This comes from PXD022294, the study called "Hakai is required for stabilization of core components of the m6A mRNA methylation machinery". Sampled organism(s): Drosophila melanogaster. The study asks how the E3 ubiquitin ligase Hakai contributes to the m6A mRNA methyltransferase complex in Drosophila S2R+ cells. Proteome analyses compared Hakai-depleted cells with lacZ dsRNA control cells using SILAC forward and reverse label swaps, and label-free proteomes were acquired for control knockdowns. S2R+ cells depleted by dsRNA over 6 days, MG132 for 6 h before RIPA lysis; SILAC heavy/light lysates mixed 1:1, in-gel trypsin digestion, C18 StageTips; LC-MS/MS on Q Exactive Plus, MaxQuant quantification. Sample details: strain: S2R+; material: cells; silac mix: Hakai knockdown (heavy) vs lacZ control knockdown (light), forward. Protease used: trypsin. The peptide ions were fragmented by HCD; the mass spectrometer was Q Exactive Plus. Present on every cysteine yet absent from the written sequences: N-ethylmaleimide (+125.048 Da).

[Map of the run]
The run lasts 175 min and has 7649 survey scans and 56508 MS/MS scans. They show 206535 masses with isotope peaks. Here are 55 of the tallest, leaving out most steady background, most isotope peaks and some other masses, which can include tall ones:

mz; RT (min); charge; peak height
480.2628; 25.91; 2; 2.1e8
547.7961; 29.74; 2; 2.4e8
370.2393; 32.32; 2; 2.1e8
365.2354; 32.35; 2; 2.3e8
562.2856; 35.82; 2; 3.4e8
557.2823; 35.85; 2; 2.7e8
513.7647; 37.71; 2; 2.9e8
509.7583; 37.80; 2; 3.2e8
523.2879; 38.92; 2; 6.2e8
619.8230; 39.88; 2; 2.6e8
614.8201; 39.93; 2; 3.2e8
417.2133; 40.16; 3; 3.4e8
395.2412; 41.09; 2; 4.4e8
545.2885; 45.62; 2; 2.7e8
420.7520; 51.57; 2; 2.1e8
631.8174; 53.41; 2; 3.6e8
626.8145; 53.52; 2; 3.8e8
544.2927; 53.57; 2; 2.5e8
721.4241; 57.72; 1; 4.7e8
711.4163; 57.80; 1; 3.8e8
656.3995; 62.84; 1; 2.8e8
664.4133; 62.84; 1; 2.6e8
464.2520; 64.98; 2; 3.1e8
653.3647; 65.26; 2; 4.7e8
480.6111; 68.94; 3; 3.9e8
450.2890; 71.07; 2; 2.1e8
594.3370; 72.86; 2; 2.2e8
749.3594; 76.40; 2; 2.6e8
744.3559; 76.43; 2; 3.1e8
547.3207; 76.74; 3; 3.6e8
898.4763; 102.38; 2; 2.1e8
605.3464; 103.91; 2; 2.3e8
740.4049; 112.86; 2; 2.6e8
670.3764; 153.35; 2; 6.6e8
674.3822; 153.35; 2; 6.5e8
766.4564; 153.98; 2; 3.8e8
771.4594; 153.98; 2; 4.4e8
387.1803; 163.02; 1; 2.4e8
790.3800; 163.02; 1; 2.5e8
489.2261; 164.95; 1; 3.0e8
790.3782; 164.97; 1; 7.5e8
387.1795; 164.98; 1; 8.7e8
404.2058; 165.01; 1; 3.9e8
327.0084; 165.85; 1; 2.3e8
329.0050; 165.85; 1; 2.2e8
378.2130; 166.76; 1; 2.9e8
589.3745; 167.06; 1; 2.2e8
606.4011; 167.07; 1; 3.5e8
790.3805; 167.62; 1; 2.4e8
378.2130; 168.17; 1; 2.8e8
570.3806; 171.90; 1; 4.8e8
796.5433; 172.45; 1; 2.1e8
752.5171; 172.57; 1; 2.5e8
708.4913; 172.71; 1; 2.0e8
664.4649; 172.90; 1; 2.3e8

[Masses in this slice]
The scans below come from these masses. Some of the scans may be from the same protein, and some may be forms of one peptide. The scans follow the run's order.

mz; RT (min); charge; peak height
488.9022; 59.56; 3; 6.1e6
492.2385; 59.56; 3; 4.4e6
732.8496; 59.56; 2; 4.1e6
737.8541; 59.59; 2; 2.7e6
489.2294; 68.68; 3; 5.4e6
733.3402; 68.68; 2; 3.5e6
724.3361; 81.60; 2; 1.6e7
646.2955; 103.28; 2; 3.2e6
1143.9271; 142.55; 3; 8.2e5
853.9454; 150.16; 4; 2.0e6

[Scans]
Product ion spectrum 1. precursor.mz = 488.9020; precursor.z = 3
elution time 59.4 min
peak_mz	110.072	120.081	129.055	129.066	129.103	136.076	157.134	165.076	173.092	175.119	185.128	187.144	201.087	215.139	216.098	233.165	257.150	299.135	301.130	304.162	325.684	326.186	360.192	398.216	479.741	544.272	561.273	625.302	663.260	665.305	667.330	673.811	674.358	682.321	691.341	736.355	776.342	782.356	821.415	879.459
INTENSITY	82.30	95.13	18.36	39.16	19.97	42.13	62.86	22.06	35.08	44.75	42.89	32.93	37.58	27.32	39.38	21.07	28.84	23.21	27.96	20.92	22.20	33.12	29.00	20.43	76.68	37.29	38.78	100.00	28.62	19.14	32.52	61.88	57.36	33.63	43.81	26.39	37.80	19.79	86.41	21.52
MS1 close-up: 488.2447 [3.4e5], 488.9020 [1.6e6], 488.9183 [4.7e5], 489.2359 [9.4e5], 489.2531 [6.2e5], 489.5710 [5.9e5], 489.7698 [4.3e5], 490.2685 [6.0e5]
Interpreted peaks: [(175.119, "y1 +R"), (304.162, "y2 +E"), (821.415, "y7"), (479.741, "y8^2 +H"), (561.273, "y9^2 +Y"), (625.302, "y11^2 +GA"), (682.321, "y12^2 +N"), (216.098, "b2 +TN"), (673.811, "y12-NH3^2"), (129.066, "int. GA"), (157.134, "int. AL-CO"), (173.092, "int. EA-CO"), (185.128, "int. AL"), (201.087, "int. EA"), (301.130, "int. YH"), (110.072, "immonium H"), (120.081, "immonium F"), (136.076, "immonium Y")]
Peptide: TNGAYHFGEALER (confidence 0.99)
Source protein: Ran GTPase-activating protein (RanGAP, Q9VIW3)

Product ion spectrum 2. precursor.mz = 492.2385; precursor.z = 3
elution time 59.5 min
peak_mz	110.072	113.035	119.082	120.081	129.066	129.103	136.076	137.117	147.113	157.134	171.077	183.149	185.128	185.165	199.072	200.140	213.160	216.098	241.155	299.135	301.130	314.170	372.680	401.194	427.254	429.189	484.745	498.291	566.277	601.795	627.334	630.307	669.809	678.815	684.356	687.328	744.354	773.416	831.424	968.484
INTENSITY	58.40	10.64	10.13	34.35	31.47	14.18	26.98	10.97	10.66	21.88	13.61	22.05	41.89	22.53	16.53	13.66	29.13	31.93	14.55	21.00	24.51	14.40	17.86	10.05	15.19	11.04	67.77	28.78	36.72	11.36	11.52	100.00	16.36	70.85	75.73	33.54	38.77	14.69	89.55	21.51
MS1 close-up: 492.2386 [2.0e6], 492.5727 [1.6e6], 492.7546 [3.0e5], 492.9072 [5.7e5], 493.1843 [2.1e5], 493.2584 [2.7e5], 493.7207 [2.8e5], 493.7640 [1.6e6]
Relative to scan 1, this peptide measures about 10.01 Da heavier. The peaks in common include scan 1's b2. Shifted by that mass, divided by the ion's charge: scan 1's y1 to 185.128, y2 to 314.170, y7 to 831.424, y8^2 to 484.745, y9^2 to 566.277.
Interpreted peaks: [(185.128, "y1 +R[Label:13C(6)15N(4)]"), (314.170, "y2 +E"), (427.254, "y3 +L"), (498.291, "y4 +A"), (627.334, "y5 +E"), (684.356, "y6 +G"), (831.424, "y7 +F"), (968.484, "y8 +H"), (484.745, "y8^2"), (566.277, "y9^2 +Y"), (601.795, "y10^2 +A"), (630.307, "y11^2 +G"), (687.328, "y12^2 +N"), (216.098, "b2 +TN"), (678.815, "y12-NH3^2"), (199.072, "b2-NH3"), (129.066, "int. GA"), (301.130, "int. YH"), (429.189, "int. GAYH"), (110.072, "immonium H"), (120.081, "immonium F"), (136.076, "immonium Y")]
Peptide: TNGAYHFGEALER[Label:13C(6)15N(4)] (confidence 0.99)
Source protein: Ran GTPase-activating protein (RanGAP, Q9VIW3)

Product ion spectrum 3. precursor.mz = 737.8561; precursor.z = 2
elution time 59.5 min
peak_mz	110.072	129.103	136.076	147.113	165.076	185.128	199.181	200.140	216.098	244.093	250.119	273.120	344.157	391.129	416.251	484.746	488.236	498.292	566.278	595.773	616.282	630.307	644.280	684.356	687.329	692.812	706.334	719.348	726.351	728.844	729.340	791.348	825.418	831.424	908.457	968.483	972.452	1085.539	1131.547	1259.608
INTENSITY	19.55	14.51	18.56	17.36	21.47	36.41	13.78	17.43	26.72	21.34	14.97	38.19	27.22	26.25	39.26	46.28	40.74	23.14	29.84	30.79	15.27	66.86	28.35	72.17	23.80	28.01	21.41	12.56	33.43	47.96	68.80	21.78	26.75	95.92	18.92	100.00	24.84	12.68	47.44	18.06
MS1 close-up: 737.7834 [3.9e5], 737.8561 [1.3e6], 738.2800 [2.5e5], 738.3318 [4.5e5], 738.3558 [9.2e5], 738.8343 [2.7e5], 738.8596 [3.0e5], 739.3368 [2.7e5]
Same neutral mass as scan 2, in a different charge state and at about the same time. Recurring here: scan 2's y4, y6, y7, y8, y8^2, y9^2, y11^2 and y12^2.
Interpreted peaks: [(185.128, "y1 +R[Label:13C(6)15N(4)]"), (498.292, "y4 +ALE"), (684.356, "y6 +GE"), (831.424, "y7 +F"), (968.483, "y8 +H"), (484.746, "y8^2"), (1131.547, "y9 +Y"), (566.278, "y9^2"), (1259.608, "y11 +GA"), (630.307, "y11^2"), (687.329, "y12^2 +N"), (216.098, "b2 +TN"), (273.120, "b3 +G"), (344.157, "b4 +A"), (644.280, "b6 +YH"), (791.348, "b7 +F"), (616.282, "a6"), (728.844, "precursor-H2O^2"), (729.340, "precursor-NH3^2"), (110.072, "immonium H"), (136.076, "immonium Y")]
Peptide: TNGAYHFGEALER[Label:13C(6)15N(4)] (confidence 0.99)
Source protein: Ran GTPase-activating protein (RanGAP, Q9VIW3)

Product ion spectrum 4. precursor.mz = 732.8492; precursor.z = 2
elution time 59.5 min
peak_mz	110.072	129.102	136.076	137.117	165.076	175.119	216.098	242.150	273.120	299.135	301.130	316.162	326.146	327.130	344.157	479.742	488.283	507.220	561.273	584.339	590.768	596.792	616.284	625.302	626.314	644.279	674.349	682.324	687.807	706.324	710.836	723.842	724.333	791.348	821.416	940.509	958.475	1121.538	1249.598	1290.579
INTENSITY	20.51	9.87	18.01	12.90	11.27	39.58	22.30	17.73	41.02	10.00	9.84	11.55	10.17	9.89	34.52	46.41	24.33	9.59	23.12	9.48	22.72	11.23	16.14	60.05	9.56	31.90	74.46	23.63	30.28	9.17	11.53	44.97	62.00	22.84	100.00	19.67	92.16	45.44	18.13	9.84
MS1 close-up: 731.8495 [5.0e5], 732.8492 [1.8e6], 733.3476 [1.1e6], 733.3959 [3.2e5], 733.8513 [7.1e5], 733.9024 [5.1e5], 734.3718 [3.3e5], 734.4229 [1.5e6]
The same neutral mass as scan 1, in a different charge state and at about the same time. The peaks in common include scan 1's b2, y1, y7, y8^2, y9^2, y11^2 and y12^2.
Interpreted peaks: [(175.119, "y1 +R"), (488.283, "y4 +ALE"), (674.349, "y6 +GE"), (821.416, "y7 +F"), (958.475, "y8 +H"), (479.742, "y8^2"), (1121.538, "y9 +Y"), (561.273, "y9^2"), (596.792, "y10^2 +A"), (1249.598, "y11 +G"), (625.302, "y11^2"), (682.324, "y12^2 +N"), (216.098, "b2 +TN"), (273.120, "b3 +G"), (344.157, "b4 +A"), (507.220, "b5 +Y"), (644.279, "b6 +H"), (791.348, "b7 +F"), (1290.579, "b12"), (326.146, "b4-H2O"), (327.130, "b4-NH3"), (316.162, "a4"), (616.284, "a6"), (723.842, "precursor-H2O^2"), (724.333, "precursor-NH3^2"), (301.130, "int. YH"), (110.072, "immonium H"), (136.076, "immonium Y")]
Peptide: TNGAYHFGEALER (confidence 0.99)
Source protein: Ran GTPase-activating protein (RanGAP, Q9VIW3)

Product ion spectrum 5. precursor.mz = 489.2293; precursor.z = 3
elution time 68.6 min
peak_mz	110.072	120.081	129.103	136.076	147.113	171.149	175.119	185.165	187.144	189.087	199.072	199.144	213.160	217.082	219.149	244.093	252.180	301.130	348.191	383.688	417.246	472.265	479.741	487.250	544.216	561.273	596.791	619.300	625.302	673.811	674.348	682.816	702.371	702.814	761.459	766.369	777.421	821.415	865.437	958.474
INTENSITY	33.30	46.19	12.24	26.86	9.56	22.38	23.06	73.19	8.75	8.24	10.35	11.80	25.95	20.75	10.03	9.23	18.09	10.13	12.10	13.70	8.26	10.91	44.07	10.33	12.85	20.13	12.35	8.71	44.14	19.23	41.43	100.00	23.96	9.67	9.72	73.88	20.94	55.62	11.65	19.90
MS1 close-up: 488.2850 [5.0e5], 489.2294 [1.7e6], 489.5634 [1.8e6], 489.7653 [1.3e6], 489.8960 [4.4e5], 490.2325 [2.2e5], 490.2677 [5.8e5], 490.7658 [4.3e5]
Compared with scan 1, this peptide measures about 0.98 Da heavier. The peaks in common include scan 1's y1, y7, y8^2, y9^2 and y11^2. Shifted by that mass, divided by the ion's charge: scan 1's b2 to 217.082, y12^2 to 682.816.
Interpreted peaks: [(175.119, "y1 +R"), (417.246, "y3 +LE"), (674.348, "y6 +GEA"), (821.415, "y7 +F"), (958.474, "y8 +H"), (479.741, "y8^2"), (561.273, "y9^2 +Y"), (596.791, "y10^2 +A"), (625.302, "y11^2 +G"), (682.816, "y12^2 +N[Deamidated]"), (217.082, "b2 +TN[Deamidated]"), (673.811, "y12-H2O^2"), (199.072, "b2-H2O"), (189.087, "a2"), (244.093, "int. N[Deamidated]GA"), (301.130, "int. YH"), (110.072, "immonium H"), (120.081, "immonium F"), (136.076, "immonium Y")]
Peptide: TN[Deamidated]GAYHFGEALER (confidence 0.99)
Source protein: Ran GTPase-activating protein (RanGAP, Q9VIW3)

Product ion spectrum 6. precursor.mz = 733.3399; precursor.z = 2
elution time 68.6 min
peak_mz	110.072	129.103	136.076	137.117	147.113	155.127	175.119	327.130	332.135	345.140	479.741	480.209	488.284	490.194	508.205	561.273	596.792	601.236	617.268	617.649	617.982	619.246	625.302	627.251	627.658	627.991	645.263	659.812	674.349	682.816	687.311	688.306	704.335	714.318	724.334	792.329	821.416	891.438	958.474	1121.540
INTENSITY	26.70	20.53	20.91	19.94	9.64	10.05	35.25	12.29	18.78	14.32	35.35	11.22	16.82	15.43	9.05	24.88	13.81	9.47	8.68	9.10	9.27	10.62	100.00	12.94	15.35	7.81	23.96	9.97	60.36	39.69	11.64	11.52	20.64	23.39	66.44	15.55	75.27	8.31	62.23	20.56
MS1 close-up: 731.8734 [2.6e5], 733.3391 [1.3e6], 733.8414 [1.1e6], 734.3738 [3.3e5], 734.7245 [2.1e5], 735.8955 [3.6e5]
Same neutral mass as scan 5, in a different charge state and at about the same time. Recurring here: scan 5's y6, y7, y8, y8^2, y9^2, y10^2, y11^2 and y12^2.
Interpreted peaks: [(175.119, "y1 +R"), (488.284, "y4 +ALE"), (674.349, "y6 +GE"), (821.416, "y7 +F"), (958.474, "y8 +H"), (479.741, "y8^2"), (1121.540, "y9 +Y"), (561.273, "y9^2"), (596.792, "y10^2 +A"), (625.302, "y11^2 +G"), (682.816, "y12^2 +N[Deamidated]"), (345.140, "b4"), (508.205, "b5 +Y"), (645.263, "b6 +H"), (792.329, "b7 +F"), (327.130, "b4-H2O"), (490.194, "b5-H2O"), (627.251, "b6-H2O"), (480.209, "a5"), (617.268, "a6"), (724.334, "precursor-H2O^2"), (110.072, "immonium H"), (136.076, "immonium Y")]
Peptide: TN[Deamidated]GAYHFGEALER (confidence 0.99)
Source protein: Ran GTPase-activating protein (RanGAP, Q9VIW3)

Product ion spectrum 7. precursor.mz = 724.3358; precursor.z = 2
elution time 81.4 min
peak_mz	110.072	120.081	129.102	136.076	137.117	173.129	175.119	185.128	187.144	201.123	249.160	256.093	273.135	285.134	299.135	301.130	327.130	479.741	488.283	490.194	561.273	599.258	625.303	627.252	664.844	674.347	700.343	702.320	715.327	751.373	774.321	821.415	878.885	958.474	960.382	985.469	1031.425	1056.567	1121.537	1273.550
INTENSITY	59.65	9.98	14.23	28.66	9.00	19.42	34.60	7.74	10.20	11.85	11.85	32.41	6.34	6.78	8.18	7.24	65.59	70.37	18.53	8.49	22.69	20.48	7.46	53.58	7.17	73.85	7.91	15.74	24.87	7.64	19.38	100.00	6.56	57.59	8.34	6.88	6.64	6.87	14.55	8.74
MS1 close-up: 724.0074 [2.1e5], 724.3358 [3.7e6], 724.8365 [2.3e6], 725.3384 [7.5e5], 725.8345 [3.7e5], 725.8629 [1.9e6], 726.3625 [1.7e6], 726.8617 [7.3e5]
Relative to scan 4, the neutral mass is about 17.03 Da lighter. The peaks in common include that scan's y4, y6, y7, y8, y8^2, y9, y9^2 and y11^2. Moved by the same mass: that scan's b3 to 256.093, b4 to 327.130, b5 to 490.194, b6 to 627.252, b7 to 774.321.
Interpreted peaks: [(175.119, "y1 +R"), (488.283, "y4 +ALE"), (674.347, "y6 +GE"), (821.415, "y7 +F"), (958.474, "y8 +H"), (479.741, "y8^2"), (1121.537, "y9 +Y"), (561.273, "y9^2"), (625.303, "y11^2 +GA"), (256.093, "b3 +TN[Ammonia-loss]G"), (327.130, "b4 +A"), (490.194, "b5 +Y"), (627.252, "b6 +H"), (774.321, "b7 +F"), (960.382, "b9 +GE"), (1031.425, "b10 +A"), (1273.550, "b12 +LE"), (299.135, "a4"), (599.258, "a6"), (715.327, "precursor-H2O^2"), (185.128, "int. AL"), (273.135, "int. YH-CO"), (285.134, "int. HF"), (301.130, "int. YH"), (110.072, "immonium H"), (120.081, "immonium F"), (136.076, "immonium Y")]
Peptide: TN[Ammonia-loss]GAYHFGEALER (confidence 0.75) / anything else (confidence 0.25)
Source protein: Ran GTPase-activating protein (RanGAP, Q9VIW3), if the peptide is right

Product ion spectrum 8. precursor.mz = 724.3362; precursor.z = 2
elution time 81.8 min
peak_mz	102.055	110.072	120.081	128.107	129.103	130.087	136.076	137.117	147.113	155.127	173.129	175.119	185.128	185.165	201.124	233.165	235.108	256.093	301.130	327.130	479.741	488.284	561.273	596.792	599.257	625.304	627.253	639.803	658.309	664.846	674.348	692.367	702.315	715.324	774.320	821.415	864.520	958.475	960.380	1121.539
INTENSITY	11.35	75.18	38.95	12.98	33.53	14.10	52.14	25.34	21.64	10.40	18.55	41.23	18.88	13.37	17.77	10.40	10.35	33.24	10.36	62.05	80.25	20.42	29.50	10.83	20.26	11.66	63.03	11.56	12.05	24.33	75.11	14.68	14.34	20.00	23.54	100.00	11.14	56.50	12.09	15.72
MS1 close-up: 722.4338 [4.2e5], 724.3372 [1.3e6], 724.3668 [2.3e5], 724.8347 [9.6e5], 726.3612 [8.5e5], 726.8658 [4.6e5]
Against scan 4, the neutral mass is about 17.03 Da lighter. Recurring here: scan 4's y6, y7, y8, y8^2, y9, y9^2, y10^2 and y11^2. Shifted by that mass: that scan's b3 to 256.093, b4 to 327.130, b6 to 627.253, b7 to 774.320.
Interpreted peaks: [(175.119, "y1 +R"), (488.284, "y4 +ALE"), (674.348, "y6 +GE"), (821.415, "y7 +F"), (958.475, "y8 +H"), (479.741, "y8^2"), (1121.539, "y9 +Y"), (561.273, "y9^2"), (596.792, "y10^2 +A"), (625.304, "y11^2 +G"), (256.093, "b3 +TN[Ammonia-loss]G"), (327.130, "b4 +A"), (627.253, "b6 +YH"), (774.320, "b7 +F"), (960.380, "b9 +GE"), (599.257, "a6"), (715.324, "precursor-H2O^2"), (185.128, "int. AL"), (235.108, "int. AY"), (301.130, "int. YH"), (102.055, "immonium E"), (110.072, "immonium H"), (120.081, "immonium F"), (136.076, "immonium Y")]
Peptide: TN[Ammonia-loss]GAYHFGEALER (confidence 0.75) / anything else (confidence 0.25)
Source protein: Ran GTPase-activating protein (RanGAP, Q9VIW3), if the peptide is right

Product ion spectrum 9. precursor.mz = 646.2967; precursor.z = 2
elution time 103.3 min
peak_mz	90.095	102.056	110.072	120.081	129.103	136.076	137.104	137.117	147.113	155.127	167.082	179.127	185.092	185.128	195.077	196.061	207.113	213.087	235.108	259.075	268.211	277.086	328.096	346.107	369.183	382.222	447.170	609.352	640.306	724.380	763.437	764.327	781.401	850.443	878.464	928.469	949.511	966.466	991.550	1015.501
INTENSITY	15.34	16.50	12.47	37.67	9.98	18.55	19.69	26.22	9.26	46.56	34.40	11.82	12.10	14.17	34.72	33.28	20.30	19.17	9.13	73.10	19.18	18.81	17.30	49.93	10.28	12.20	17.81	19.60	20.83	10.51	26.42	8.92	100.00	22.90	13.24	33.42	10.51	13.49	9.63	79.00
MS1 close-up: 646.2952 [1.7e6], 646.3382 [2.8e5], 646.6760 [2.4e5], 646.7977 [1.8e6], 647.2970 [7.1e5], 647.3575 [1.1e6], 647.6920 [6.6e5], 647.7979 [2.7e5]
Interpreted peaks: [(155.127, "y1 +K[Label:13C(6)15N(2)]"), (268.211, "y2 +I"), (609.352, "y4 +CL"), (724.380, "y5 +D"), (781.401, "y6 +G"), (928.469, "y7 +F"), (1015.501, "y8 +S"), (277.086, "b2 +EM[Oxidation]"), (137.117, "y1-H2O"), (213.087, "b2-CH4SO"), (259.075, "b2-H2O"), (346.107, "b3-H2O"), (102.056, "a1"), (207.113, "int. SF-CO"), (235.108, "int. SF"), (120.081, "immonium F")]
Peptide: EM[Oxidation]SFGDCLIK[Label:13C(6)15N(2)] (confidence 0.99)
Source protein: Ran GTPase-activating protein (RanGAP, Q9VIW3)

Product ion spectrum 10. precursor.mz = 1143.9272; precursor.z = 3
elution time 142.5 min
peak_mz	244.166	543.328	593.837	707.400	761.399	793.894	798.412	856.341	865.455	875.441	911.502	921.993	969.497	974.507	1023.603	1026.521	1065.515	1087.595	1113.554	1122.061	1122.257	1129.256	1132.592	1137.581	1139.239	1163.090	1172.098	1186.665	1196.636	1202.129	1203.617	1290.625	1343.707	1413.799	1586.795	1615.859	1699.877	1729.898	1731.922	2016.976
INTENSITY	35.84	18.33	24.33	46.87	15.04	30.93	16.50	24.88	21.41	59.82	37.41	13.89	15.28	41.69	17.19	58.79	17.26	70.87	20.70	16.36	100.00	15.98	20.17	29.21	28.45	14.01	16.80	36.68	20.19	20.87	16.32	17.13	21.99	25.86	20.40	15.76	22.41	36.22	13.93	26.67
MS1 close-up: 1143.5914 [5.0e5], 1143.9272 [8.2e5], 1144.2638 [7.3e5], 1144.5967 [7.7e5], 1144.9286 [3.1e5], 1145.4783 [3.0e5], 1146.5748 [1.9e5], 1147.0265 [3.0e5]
Interpreted peaks: [(244.166, "y2 +PK"), (543.328, "y5 +GNK"), (761.399, "y7 +AM[Oxidation]"), (875.441, "y8 +N"), (974.507, "y9 +V"), (1087.595, "y10 +L"), (1186.665, "y11 +V"), (593.837, "y11^2"), (1413.799, "y14 +GGL"), (707.400, "y14^2"), (1615.859, "y16 +SD"), (1729.898, "y17 +N"), (865.455, "y17^2"), (921.993, "y18^2 +I"), (1202.129, "y23^2"), (798.412, "b7"), (911.502, "b8 +I"), (1026.521, "b9 +D"), (1196.636, "b11 +LG"), (1343.707, "b12 +F"), (1586.795, "b14 +NE"), (793.894, "b14^2"), (1699.877, "b15 +I"), (1065.515, "b20^2"), (1122.061, "b21^2 +L"), (1023.603, "y10-CH4SO"), (1113.554, "b21-NH3^2"), (1163.090, "b22-NH3^2"), (1122.257, "precursor-CH4SO^3"), (1137.581, "precursor-H2O^3")]
Peptide: GNERLEVIDLGFNEINSDGGLVLVNAM[Oxidation]GNKPK as its M+1 isotope (confidence 0.99)
Source protein: Ran GTPase-activating protein (RanGAP, Q9VIW3)

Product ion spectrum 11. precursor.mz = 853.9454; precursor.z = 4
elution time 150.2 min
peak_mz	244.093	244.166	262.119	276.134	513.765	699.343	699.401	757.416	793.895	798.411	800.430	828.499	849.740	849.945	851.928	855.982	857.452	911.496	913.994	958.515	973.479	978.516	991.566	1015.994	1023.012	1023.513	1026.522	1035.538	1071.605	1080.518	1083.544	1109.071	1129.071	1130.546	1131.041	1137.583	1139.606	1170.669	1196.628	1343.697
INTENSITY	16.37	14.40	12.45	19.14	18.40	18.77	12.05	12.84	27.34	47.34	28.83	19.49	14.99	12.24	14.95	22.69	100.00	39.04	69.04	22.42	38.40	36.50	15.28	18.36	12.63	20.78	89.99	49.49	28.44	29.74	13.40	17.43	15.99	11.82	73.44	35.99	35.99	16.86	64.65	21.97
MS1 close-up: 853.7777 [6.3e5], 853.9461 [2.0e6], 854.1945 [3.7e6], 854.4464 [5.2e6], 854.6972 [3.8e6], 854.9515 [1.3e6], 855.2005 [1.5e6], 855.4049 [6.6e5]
Interpreted peaks: [(244.166, "y2 +PK"), (958.515, "y9"), (1071.605, "y10 +L"), (1170.669, "y11 +V"), (699.401, "y14^2 +GGL"), (800.430, "y16^2 +SD"), (857.452, "y17^2 +N"), (913.994, "y18^2 +I"), (978.516, "y19^2 +E"), (1035.538, "y20^2 +N"), (1109.071, "y21^2 +F"), (1137.583, "y22^2 +G"), (699.343, "b6"), (798.411, "b7 +V"), (911.496, "b8 +I"), (1026.522, "b9 +D"), (513.765, "b9^2"), (1139.606, "b10 +L"), (1196.628, "b11 +G"), (1343.697, "b12 +F"), (793.895, "b14^2 +NE"), (1129.071, "y22-NH3^2"), (244.093, "int. NE"), (262.119, "int. FN")]
Peptide: GNERLEVIDLGFNEINSDGGLVLVNAMGNKPK (confidence 0.99)
Source protein: Ran GTPase-activating protein (RanGAP, Q9VIW3)

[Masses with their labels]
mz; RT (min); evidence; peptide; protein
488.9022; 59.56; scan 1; TNGAYHFGEALER; RanGAP
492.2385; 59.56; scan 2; TNGAYHFGEALER[Label:13C(6)15N(4)]; RanGAP
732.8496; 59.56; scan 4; TNGAYHFGEALER; RanGAP
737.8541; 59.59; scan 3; TNGAYHFGEALER[Label:13C(6)15N(4)]; RanGAP
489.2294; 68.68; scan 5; TN[Deamidated]GAYHFGEALER; RanGAP
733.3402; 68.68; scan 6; TN[Deamidated]GAYHFGEALER; RanGAP
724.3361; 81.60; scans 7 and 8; TN[Ammonia-loss]GAYHFGEALER (uncertain); RanGAP, if the peptide is right
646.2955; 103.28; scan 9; EM[Oxidation]SFGDCLIK[Label:13C(6)15N(2)]; RanGAP
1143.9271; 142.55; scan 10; GNERLEVIDLGFNEINSDGGLVLVNAM[Oxidation]GNKPK as its M+1 isotope; RanGAP
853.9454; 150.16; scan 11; GNERLEVIDLGFNEINSDGGLVLVNAMGNKPK; RanGAP

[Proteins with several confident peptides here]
- Scans 1, 2, 3, 4, 5, 6, 9, 10 and 11: 3 peptides of Ran GTPase-activating protein (RanGAP, Q9VIW3). These scans cover residues 264-318 of its 596 residues. Scans 7 and 8 may belong here too.